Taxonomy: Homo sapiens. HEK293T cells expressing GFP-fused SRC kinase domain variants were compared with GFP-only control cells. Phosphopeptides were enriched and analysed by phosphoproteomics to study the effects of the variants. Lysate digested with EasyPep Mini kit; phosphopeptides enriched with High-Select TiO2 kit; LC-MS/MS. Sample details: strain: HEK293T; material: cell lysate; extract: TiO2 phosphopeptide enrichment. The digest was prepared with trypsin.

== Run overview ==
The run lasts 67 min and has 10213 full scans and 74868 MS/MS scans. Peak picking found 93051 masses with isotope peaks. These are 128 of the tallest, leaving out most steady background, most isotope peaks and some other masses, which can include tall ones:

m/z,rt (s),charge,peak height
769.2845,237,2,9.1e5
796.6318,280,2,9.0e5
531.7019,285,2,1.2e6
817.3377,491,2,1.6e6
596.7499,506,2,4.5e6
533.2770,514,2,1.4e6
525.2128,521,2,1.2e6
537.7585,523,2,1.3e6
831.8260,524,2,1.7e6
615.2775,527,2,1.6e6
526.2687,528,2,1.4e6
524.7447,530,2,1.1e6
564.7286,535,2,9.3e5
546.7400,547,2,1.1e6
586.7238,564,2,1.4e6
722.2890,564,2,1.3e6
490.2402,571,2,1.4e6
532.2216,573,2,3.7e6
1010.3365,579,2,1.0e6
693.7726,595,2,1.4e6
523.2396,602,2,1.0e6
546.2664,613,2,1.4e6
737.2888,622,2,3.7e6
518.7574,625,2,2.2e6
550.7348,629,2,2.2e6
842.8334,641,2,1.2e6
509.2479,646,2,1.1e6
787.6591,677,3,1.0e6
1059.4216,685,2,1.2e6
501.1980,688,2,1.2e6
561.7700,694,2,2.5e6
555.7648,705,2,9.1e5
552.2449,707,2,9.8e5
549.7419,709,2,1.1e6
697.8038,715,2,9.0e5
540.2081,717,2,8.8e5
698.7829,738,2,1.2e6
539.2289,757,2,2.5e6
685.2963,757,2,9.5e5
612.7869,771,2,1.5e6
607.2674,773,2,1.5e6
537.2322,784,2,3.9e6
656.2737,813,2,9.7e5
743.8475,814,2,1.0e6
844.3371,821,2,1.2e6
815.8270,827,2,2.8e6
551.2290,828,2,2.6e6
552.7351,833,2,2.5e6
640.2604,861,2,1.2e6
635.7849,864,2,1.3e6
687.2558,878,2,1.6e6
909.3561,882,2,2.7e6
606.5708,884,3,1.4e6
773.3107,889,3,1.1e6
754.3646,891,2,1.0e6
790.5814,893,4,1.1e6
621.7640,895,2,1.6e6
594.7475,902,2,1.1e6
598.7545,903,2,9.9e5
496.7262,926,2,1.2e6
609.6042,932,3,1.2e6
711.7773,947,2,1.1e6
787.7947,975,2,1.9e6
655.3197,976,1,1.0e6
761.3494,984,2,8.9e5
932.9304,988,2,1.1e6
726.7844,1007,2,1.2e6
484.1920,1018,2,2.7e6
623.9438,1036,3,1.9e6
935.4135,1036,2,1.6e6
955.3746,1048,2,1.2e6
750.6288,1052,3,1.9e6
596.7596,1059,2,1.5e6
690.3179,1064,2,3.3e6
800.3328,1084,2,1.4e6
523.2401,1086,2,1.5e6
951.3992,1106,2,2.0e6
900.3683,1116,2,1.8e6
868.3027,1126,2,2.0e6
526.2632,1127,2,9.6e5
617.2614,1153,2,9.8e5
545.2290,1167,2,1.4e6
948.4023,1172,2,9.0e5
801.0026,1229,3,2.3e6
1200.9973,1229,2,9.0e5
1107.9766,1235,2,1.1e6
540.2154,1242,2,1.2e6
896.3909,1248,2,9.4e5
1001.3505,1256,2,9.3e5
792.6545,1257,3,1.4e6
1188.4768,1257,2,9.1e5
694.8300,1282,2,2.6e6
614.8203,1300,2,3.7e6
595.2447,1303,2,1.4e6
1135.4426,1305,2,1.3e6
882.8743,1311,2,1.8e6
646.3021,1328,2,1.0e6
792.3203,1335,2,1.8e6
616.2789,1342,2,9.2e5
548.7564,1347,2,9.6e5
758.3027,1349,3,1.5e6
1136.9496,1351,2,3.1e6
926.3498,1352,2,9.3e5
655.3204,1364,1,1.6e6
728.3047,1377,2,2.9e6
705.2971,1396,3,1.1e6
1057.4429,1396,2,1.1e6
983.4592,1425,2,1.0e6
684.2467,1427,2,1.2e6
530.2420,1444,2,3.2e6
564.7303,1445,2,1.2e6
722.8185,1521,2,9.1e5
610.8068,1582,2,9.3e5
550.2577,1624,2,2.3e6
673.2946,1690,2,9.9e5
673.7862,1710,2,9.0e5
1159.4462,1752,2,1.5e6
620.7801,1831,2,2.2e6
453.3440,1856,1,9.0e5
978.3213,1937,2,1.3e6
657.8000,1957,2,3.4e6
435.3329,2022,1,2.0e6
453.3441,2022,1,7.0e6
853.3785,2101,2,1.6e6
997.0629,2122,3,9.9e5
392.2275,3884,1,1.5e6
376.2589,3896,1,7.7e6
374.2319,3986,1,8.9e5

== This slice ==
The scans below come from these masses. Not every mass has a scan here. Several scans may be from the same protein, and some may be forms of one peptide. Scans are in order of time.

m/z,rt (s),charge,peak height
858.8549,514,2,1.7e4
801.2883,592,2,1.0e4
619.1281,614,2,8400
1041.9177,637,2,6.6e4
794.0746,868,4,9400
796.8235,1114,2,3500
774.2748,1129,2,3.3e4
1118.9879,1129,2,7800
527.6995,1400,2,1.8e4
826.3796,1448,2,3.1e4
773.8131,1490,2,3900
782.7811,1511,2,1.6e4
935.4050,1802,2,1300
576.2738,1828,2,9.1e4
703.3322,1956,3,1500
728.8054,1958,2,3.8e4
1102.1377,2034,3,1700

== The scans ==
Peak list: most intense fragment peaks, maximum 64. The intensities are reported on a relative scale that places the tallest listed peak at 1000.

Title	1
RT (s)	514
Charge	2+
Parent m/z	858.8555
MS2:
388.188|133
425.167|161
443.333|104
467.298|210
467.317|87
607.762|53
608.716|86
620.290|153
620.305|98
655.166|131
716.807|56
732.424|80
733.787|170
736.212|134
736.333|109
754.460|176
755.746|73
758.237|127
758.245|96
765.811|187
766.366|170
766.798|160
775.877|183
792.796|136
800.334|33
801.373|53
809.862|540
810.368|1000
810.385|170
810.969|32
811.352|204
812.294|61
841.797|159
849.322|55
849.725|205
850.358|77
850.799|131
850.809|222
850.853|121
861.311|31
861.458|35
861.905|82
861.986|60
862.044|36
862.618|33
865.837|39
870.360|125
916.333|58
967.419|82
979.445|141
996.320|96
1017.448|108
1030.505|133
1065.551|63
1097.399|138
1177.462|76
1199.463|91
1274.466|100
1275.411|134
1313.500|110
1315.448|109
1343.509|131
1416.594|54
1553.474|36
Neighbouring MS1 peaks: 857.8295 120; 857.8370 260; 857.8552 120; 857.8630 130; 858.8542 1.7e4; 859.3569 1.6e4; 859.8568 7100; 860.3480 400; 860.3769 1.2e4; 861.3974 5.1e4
Top candidate: SVAGKEDNT(+79.97)DTDQEK
Estimated confidence: 0.60
Alternative assignments: SVAGKEDNTDT(+79.97)DQEK (0.30)
Protein: Kinesin-like protein KIF21A (KIF21A, Q7Z4S6)
Fragment matches (first sequence): 620.29 = y5 | 716.81 = y13-98(2+) | 765.81 = y13(2+) | 801.37 = b8 | 809.86 = parent-98(2+) | 810.37 = parent-98(2+) isotope | 916.33 = y7 | 1097.40 = b10 | 1274.47 = y10 | 1313.50 = b12

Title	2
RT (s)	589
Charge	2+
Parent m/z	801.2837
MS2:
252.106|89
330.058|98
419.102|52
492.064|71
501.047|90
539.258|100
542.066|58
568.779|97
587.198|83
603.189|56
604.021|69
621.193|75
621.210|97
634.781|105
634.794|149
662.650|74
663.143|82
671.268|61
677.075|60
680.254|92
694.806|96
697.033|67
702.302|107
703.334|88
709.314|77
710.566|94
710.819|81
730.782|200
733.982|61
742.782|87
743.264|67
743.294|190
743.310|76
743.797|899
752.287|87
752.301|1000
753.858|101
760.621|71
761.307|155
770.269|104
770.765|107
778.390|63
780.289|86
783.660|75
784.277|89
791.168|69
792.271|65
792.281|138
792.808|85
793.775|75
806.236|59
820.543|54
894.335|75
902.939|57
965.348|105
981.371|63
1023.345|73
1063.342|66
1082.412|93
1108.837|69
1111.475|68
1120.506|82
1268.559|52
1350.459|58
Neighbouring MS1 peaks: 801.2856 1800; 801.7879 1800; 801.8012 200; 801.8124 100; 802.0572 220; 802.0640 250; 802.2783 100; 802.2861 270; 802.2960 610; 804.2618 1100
Top candidate: HNS(+79.97)TTSSTS(+79.97)SGGYR
Estimated confidence: 0.40
Alternative assignments: HNS(+79.97)TTSSTSSGGY(+79.97)R (0.15); HNS(+79.97)TTSST(+79.97)SSGGYR (0.10); HNS(+79.97)TTSS(+79.97)TSSGGYR (0.10); something else (0.25)
Protein: Abl interactor 1 (ABI1, Q8IZP0), if the peptide is right
Fragment matches (first sequence): 252.11 = b2 | 419.10 = b3 | 539.26 = y5 | 603.19 = b5-18 | 621.21 = b5 | 709.31 = y7-98 | 752.30 = parent-98(2+) | 792.28 = parent-18(2+) | 894.34 = y8 | 965.35 = b9-98 | 981.37 = y9 | 1082.41 = y10 | 1350.46 = y12

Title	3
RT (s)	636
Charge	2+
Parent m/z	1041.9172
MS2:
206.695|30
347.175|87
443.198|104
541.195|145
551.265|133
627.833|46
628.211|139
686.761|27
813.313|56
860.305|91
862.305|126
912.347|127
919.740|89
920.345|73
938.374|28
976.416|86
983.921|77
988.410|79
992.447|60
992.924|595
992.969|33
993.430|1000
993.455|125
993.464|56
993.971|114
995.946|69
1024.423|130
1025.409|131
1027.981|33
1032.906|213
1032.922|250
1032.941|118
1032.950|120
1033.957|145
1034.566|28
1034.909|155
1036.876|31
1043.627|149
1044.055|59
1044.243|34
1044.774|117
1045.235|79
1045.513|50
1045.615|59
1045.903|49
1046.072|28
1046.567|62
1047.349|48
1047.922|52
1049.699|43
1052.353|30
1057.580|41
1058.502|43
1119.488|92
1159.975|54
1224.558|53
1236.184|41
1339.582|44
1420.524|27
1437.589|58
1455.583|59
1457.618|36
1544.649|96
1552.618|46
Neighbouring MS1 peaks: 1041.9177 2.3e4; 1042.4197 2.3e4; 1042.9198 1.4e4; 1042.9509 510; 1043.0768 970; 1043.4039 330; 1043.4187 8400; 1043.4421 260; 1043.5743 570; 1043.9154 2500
Top candidate: KMSGGS(+79.97)TMSSGGGNTNNSNSK
Estimated confidence: 0.50
Alternative assignments: KMSGGST(+79.97)MSSGGGNTNNSNSK (0.20); KMSGGSTMS(+79.97)SGGGNTNNSNSK (0.10); KMSGGSTMSS(+79.97)GGGNTNNSNSK (0.05); something else (0.15)
Protein: LIM domain-binding protein 1 (LDB1, Q86U70)
Fragment matches (first sequence): 347.18 = b3 | 628.21 = b6 | 860.31 = b8 | 912.35 = y19(2+) | 992.45 = y10 | 992.92 = parent-98(2+) | 993.43 = parent-98(2+) isotope | 1032.91 = parent-18(2+) | 1420.52 = b15

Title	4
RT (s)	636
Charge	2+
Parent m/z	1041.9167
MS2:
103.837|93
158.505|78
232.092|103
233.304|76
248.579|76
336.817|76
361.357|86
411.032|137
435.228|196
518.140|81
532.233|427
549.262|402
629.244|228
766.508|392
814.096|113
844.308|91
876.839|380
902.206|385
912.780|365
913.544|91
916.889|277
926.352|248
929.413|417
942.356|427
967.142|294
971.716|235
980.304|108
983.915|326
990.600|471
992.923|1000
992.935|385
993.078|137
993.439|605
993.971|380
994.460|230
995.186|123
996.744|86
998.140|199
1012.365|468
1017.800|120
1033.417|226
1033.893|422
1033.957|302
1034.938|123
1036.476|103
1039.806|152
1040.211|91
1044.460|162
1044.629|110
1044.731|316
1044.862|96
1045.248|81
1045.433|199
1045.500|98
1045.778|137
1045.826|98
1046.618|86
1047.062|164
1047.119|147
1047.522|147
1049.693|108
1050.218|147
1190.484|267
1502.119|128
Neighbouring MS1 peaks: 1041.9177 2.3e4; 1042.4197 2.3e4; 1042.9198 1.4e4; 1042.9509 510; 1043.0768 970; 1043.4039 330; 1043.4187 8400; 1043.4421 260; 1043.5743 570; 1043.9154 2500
Top candidate: KMSGGSTMS(+79.97)SGGGNTNNSNSK
Estimated confidence: 0.20
Alternative assignments: KMSGGSTMSS(+79.97)GGGNTNNSNSK (0.15); KMSGGS(+79.97)TMSSGGGNTNNSNSK (0.05); KMSGGST(+79.97)MSSGGGNTNNSNSK (0.05); something else (0.55)
Protein: LIM domain-binding protein 1 (LDB1, Q86U70), if the peptide is right
Fragment matches (first sequence): 435.23 = y4 | 532.23 = y5-17 | 549.26 = y5 | 992.92 = parent-98(2+) | 1033.42 = parent-17(2+)

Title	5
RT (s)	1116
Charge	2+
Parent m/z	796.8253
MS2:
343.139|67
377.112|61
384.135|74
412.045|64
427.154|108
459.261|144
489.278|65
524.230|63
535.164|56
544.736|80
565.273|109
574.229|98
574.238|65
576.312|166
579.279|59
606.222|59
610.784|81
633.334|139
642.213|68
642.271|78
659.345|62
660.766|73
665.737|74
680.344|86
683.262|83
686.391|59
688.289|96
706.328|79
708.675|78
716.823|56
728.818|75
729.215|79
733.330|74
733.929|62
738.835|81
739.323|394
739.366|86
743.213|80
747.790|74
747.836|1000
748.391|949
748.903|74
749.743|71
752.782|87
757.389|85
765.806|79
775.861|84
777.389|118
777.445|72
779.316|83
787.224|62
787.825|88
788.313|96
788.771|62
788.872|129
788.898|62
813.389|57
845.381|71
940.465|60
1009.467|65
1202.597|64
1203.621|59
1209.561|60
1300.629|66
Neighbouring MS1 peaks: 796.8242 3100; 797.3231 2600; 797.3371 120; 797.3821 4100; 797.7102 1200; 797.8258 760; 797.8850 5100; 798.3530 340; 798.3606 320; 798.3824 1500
Top candidate: WSSSGSGS(+79.97)GSGSGSLGR
Estimated confidence: 0.40
Alternative assignments: WSSSGS(+79.97)GSGSGSGSLGR (0.30); WSS(+79.97)SGSGSGSGSGSLGR (0.05); WSSS(+79.97)GSGSGSGSGSLGR (0.05); something else (0.20)
Protein: Palmitoyltransferase ZDHHC18 (ZDHHC18, Q9NUE0)
Fragment matches (first sequence): 343.14 = b3-18 | 489.28 = y5 | 574.23 = b6-18 | 576.31 = y6 | 633.33 = y7 | 747.84 = parent-98(2+) | 777.39 = y9 | 787.83 = parent-18(2+) | 788.31 = parent-17(2+)

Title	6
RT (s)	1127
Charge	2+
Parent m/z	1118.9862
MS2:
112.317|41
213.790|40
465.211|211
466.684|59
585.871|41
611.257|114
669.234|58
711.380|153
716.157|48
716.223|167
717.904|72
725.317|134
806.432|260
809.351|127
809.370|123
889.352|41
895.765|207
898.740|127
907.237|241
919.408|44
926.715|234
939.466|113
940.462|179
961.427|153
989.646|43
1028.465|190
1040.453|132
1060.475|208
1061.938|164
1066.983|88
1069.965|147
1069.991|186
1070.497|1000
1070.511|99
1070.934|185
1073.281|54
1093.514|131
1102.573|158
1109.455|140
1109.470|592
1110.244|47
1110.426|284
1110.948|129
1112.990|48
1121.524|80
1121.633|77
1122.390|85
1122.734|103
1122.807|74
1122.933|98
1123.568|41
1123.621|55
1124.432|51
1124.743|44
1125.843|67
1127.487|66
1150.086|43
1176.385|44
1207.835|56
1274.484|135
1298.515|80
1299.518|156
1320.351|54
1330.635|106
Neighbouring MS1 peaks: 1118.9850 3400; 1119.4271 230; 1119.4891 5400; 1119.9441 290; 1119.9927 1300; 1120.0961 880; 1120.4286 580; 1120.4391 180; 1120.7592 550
Top candidate: TEEARPSPAPGPGT(+79.97)PTGT(+79.97)PTR
Estimated confidence: 0.30
Alternative assignments: TEEARPSPAPGPGT(+79.97)PTGTPT(+79.97)R (0.20); something else (0.50)
Protein: TBC1 domain family member 10B (TBC1D10B, Q4KMP7), if the peptide is right
Fragment matches (first sequence): 611.26 = y5 | 711.38 = y7-98 | 809.35 = y7 | 939.47 = b9 | 1069.99 = parent-98(2+) | 1093.51 = b11 | 1298.52 = y12 | 1330.64 = b14-98

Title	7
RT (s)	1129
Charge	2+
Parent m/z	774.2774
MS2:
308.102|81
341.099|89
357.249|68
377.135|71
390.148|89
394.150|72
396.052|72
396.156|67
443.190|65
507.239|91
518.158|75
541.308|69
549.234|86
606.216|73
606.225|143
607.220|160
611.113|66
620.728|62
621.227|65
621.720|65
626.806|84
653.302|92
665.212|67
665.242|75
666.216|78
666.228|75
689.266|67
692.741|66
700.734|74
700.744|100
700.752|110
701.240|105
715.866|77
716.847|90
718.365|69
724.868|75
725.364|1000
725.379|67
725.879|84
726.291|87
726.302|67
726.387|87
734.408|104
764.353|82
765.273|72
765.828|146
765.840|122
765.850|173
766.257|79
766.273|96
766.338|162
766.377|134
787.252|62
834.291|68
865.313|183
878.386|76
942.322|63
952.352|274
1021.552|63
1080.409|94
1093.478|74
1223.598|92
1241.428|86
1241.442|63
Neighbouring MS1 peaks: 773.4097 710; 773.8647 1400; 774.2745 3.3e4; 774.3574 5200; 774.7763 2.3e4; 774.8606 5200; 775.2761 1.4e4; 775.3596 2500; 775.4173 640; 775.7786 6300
Top candidate: FC(+57.02)C(+57.02)QSC(+57.02)VSEY(+79.97)K
Estimated confidence: 0.98
Protein: Zinc finger MYM-type protein 2 (ZMYM2, Q9UBW7)
Fragment matches: 308.10 = b2 | 390.15 = y2 | 606.22 = y4 | 620.73 = y9(2+) | 621.23 = y9(2+) isotope | 665.21 = b5-18 | 700.73 = y10(2+) | 701.24 = y10(2+) isotope | 765.27 = parent-18(2+) | 865.31 = y6 | 942.32 = b7 | 952.35 = y7 | 1080.41 = y8

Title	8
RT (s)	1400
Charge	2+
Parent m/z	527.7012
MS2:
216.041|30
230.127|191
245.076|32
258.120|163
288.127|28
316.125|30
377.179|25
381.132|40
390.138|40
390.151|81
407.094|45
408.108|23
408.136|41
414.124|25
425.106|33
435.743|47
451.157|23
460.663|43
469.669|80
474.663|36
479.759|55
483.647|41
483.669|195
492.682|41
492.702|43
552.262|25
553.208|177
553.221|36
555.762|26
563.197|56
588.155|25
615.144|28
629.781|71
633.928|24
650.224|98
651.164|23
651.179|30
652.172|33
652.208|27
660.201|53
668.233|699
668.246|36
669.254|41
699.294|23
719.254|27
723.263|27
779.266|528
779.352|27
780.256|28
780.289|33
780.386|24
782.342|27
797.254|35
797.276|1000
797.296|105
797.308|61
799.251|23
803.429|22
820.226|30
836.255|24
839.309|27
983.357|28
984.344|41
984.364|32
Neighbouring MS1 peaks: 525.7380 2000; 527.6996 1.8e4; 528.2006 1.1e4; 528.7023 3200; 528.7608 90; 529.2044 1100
Top candidate: AWEDYY(+79.97)K
Estimated confidence: 0.65
Alternative assignments: AWEDY(+79.97)YK (0.35)
Protein: Far upstream element-binding protein 3 (FUBP3, Q96I24)
Fragment matches (first sequence): 216.04 = imm Y(ph) | 230.13 = a2 | 245.08 = int. ED | 258.12 = b2 | 390.14 = y2 | 483.67 = y6-17(2+) | 553.21 = y3 | 650.22 = y4-18 | 668.23 = y4 | 779.27 = y5-18 | 780.26 = y5-17 | 797.28 = y5 | 983.36 = y6 | 984.36 = y6 isotope

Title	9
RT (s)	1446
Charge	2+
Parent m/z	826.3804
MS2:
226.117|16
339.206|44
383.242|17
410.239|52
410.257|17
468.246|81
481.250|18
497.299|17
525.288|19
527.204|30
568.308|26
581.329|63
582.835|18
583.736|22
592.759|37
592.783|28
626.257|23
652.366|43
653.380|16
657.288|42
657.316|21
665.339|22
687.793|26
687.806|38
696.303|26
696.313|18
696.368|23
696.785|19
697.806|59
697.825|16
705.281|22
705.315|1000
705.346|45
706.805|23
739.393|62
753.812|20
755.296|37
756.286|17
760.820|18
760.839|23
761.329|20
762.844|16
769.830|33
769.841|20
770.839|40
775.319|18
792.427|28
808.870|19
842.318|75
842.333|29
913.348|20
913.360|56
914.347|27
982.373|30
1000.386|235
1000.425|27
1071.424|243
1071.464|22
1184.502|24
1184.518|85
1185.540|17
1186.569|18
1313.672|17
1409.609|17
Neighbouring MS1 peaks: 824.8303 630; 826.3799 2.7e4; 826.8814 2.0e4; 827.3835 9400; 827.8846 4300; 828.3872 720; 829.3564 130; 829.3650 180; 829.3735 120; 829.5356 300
Top candidate: LEPQIASASEY(+79.97)AHR
Estimated confidence: 0.99
Protein: Perilipin-3 (PLIN3, O60664)
Fragment matches: 226.12 = int. PQ | 410.24 = int. PQIA | 468.25 = b4 | 527.20 = y9-18(2+) | 568.31 = int. PQIASA | 581.33 = b5 | 592.76 = y10(2+) | 652.37 = b6 | 696.31 = y12-18(2+) | 705.32 = y12(2+) | 739.39 = b7 | 755.30 = y5 | 760.84 = y13-18(2+) | 761.33 = y13-17(2+) | 769.83 = y13(2+) | 792.43 = b8-18 | 842.32 = y6 | 913.36 = y7 | 982.37 = y8-18 | 1000.39 = y8 | 1071.42 = y9 | 1184.50 = y10 | 1409.61 = y12

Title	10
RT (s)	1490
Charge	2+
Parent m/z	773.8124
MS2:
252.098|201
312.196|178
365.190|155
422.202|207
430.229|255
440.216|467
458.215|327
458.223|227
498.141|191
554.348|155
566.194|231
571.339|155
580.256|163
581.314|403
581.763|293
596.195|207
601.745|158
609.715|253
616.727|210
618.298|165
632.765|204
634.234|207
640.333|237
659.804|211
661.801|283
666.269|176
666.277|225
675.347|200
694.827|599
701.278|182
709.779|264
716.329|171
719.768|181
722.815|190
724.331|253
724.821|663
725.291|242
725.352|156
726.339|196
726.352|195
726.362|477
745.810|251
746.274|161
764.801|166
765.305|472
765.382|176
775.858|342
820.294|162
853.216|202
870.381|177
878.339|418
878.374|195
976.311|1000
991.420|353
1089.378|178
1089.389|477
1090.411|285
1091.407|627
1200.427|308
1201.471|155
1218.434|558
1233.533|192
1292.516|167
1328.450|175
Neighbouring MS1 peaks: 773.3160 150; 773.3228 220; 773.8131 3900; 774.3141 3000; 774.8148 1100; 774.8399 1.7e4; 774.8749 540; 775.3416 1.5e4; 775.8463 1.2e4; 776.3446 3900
Top candidate: SQLELHMY(+79.97)T(+79.97)HK
Estimated confidence: 0.70
Alternative assignments: SQLLEHMY(+79.97)T(+79.97)HK (0.05); something else (0.25)
Fragment matches (first sequence): 430.23 = a4 | 440.22 = b4-18 | 458.22 = b4 | 609.72 = y8(2+) | 666.27 = y9(2+) | 724.82 = parent-98(2+) | 764.80 = parent-18(2+) | 765.31 = parent-17(2+) | 878.34 = y6-98 | 976.31 = y6 | 991.42 = y7-98 | 1089.39 = y7 | 1200.43 = y8-18 | 1218.43 = y8 | 1233.53 = y9-98

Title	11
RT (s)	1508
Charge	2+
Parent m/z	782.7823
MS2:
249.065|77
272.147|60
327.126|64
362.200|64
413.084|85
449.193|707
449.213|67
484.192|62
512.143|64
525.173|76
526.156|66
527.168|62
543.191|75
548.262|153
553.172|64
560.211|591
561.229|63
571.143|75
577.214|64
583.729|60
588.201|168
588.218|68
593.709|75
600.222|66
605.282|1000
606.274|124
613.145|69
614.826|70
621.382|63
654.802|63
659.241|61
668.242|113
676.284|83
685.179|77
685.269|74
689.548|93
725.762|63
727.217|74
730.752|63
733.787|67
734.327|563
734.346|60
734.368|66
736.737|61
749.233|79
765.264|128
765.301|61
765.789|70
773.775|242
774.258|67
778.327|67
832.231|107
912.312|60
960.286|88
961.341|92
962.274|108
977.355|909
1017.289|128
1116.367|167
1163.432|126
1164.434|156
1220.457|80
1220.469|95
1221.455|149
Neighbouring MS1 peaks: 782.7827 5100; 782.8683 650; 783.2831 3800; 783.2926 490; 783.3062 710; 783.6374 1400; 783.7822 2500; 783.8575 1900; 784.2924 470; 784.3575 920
Top candidate: NDDGWY(+79.97)EGVC(+57.02)NR
Estimated confidence: 0.99
Protein: Abl interactor 1 (ABI1, Q8IZP0)
Fragment matches: 449.19 = y3 | 548.26 = y4 | 560.21 = a5 | 588.20 = b5 | 605.28 = y5 | 659.24 = y10-18(2+) | 668.24 = y10(2+) | 725.76 = y11(2+) | 733.79 = parent-98(2+) | 734.33 = y6 | 773.78 = parent-18(2+) | 774.26 = parent-17(2+) | 960.29 = b7 | 977.36 = y7 | 1017.29 = b8 | 1116.37 = b9 | 1163.43 = y8 | 1164.43 = y8 isotope | 1220.46 = y9

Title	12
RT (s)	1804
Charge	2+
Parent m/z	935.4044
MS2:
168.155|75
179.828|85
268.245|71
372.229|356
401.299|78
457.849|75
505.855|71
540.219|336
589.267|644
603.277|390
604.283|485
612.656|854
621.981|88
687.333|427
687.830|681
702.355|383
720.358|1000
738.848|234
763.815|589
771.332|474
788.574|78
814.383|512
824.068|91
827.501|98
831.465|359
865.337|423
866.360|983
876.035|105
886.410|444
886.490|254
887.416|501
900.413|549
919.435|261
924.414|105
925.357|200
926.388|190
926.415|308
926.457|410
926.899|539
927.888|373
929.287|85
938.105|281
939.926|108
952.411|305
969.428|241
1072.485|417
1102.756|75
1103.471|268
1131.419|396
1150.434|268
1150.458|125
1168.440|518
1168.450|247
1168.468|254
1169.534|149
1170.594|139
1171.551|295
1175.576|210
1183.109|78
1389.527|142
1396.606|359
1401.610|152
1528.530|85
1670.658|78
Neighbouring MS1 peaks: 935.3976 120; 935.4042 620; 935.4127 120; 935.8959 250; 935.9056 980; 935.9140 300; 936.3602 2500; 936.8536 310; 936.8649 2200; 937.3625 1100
Top candidate: LTEMQVESSYYS(+79.97)PQK
Estimated confidence: 0.55
Alternative assignments: LTEMQVESSY(+79.97)YSPQK (0.15); LTEMQVESSYY(+79.97)SPQK (0.15); something else (0.15)
Protein: Intermembrane lipid transfer protein VPS13B (VPS13B, Q7Z7G8)
Fragment matches (first sequence): 372.23 = y3 | 603.28 = b5 | 702.36 = b6 | 763.82 = y12(2+) | 865.34 = y6 | 886.41 = parent-98(2+) | 900.41 = b8-18 | 926.39 = parent-18(2+) | 926.90 = parent-17(2+) | 1150.43 = y9-18 | 1168.45 = y9 | 1169.53 = y10-98

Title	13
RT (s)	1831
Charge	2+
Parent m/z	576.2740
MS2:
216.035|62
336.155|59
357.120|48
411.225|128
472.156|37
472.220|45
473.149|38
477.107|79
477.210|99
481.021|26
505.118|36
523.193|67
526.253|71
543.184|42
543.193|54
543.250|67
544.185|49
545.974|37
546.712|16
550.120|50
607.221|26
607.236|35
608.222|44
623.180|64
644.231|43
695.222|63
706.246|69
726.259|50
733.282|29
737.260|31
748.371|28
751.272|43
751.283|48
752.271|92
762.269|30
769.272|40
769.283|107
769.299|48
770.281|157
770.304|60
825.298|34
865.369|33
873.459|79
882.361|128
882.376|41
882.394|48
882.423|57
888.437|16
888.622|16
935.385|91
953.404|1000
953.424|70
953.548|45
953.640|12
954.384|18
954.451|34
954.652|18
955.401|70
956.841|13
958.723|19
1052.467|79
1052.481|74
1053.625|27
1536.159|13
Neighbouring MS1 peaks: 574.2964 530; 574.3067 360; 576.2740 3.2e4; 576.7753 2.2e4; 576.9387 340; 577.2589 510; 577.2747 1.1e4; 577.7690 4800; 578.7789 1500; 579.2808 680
Top candidate: VVAIY(+79.97)DYTK
Estimated confidence: 0.99
Protein: Abl interactor 1 (ABI1, Q8IZP0) (or a close relative)
Fragment matches: 357.12 = int. IY(+79.97) | 411.23 = y3 | 477.21 = y7(2+) | 526.25 = y4 | 543.18 = int. AIY(+79.97)D | 623.18 = int. Y(+79.97)DYT | 751.27 = y5-18 | 769.28 = y5 | 882.36 = y6 | 935.39 = y7-18 | 953.40 = y7 | 1052.47 = y8

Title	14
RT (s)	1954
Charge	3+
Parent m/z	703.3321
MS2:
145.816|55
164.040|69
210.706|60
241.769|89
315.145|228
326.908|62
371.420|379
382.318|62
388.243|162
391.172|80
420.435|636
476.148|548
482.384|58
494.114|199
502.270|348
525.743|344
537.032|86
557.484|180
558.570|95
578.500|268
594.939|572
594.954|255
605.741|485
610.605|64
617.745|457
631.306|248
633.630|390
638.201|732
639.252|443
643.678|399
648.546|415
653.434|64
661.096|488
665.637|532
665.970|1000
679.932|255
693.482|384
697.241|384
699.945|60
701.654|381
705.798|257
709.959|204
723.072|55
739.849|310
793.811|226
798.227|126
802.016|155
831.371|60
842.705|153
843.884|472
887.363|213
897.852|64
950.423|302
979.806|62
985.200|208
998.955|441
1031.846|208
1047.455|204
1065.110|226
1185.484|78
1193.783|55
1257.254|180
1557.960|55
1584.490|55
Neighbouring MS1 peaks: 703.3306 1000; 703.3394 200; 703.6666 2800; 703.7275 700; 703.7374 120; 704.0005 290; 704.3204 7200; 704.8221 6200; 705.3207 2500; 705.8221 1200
Top candidate: no confident match

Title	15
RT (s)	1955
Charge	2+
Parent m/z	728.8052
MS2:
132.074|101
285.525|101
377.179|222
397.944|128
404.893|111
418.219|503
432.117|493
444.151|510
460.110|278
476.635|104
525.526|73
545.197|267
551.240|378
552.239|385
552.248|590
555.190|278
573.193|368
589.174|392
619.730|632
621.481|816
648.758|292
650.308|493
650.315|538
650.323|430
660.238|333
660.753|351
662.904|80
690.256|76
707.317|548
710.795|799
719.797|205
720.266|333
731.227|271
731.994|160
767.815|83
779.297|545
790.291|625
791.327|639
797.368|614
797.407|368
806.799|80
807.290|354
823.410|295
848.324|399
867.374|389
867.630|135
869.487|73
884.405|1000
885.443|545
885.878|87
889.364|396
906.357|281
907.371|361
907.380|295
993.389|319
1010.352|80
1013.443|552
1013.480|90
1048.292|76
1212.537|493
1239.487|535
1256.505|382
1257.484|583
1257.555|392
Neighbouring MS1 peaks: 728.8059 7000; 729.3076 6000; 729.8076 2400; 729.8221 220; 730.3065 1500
Top candidate: SLY(+79.97)ESFVSSSDR
Estimated confidence: 0.99
Protein: Negative elongation factor E (NELFE, P18615)
Fragment matches: 377.18 = y3 | 444.15 = b3 | 460.11 = int. Y(+79.97)ES | 545.20 = a4 | 551.24 = y5 | 555.19 = b4-18 | 573.19 = b4 | 619.73 = y10-18(2+) | 650.31 = y6 | 719.80 = parent-18(2+) | 779.30 = a6 | 797.37 = y7 | 807.29 = b6 | 867.37 = y8-17 | 884.41 = y8 | 906.36 = b7 | 993.39 = b8 | 1013.44 = y9

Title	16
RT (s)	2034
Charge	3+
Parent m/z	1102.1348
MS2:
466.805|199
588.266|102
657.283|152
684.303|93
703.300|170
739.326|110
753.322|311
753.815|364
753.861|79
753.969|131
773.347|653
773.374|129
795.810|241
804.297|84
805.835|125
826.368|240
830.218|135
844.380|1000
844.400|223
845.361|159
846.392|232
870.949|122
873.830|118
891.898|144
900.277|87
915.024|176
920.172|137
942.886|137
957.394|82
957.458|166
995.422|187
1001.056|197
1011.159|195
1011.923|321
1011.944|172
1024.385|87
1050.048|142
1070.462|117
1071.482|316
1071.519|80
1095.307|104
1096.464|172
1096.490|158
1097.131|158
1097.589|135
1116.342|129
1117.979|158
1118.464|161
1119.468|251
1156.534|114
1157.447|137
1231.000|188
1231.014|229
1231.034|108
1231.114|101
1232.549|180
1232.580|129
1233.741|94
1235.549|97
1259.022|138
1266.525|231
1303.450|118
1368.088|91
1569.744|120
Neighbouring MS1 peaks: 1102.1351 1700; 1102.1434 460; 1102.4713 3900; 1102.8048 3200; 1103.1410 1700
Top candidate: STEQQQAAPEPDPSTMTPQEQQQY(+79.97)WYR
Estimated confidence: 0.25
Alternative assignments: STEQQQAAPEPDPSTMTPQEQQQYWY(+79.97)R (0.20); STEQQQAAPEPDPSTMT(+79.97)PQEQQQYWYR (0.10); something else (0.45)
Protein: YLP motif-containing protein 1 (YLPM1, P49750), if the peptide is right
Fragment matches (first sequence): 684.30 = b6-18 | 753.32 = y10(2+) | 773.35 = b7 | 826.37 = b8-18 | 844.38 = b8 | 1011.92 = y15(2+) | 1070.46 = b10 | 1096.46 = parent-17(3+) | 1117.98 = y17(2+) | 1231.01 = y19(2+) | 1266.53 = y20(2+)

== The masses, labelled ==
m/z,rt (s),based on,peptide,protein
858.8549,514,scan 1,SVAGKEDNT(+79.97)DTDQEK (site uncertain),KIF21A
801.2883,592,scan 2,HNS(+79.97)TTSSTS(+79.97)SGGYR (only a guess),"ABI1, if the peptide is right"
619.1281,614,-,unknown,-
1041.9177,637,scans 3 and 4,KMSGGS(+79.97)TMSSGGGNTNNSNSK (site uncertain),LDB1
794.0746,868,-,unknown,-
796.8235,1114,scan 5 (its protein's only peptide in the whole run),WSSSGSGS(+79.97)GSGSGSLGR (site uncertain),ZDHHC18 (rests on one peptide)
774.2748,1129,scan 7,FC(+57.02)C(+57.02)QSC(+57.02)VSEY(+79.97)K,ZMYM2
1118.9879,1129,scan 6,TEEARPSPAPGPGT(+79.97)PTGT(+79.97)PTR (only a guess),"TBC1D10B, if the peptide is right"
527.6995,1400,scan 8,AWEDYY(+79.97)K (site uncertain),FUBP3
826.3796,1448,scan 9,LEPQIASASEY(+79.97)AHR,PLIN3
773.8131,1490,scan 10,SQLELHMY(+79.97)T(+79.97)HK (uncertain),-
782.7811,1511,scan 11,NDDGWY(+79.97)EGVC(+57.02)NR,ABI1
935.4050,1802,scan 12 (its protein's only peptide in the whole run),LTEMQVESSYYS(+79.97)PQK (site uncertain),VPS13B (rests on one peptide)
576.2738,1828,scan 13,VVAIY(+79.97)DYTK,ABI1 (or a close relative)
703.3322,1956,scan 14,unknown,-
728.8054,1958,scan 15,SLY(+79.97)ESFVSSSDR,NELFE
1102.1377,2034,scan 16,STEQQQAAPEPDPSTMTPQEQQQY(+79.97)WYR (only a guess),"YLPM1, if the peptide is right"

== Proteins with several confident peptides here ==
- Scans 11 and 13: 2 peptides of Abl interactor 1 (ABI1, Q8IZP0). These scans cover residues 451-459 and 479-490 of its 508 residues. 1 of the peptides could also come from a close relative. Scan 2 may belong here too.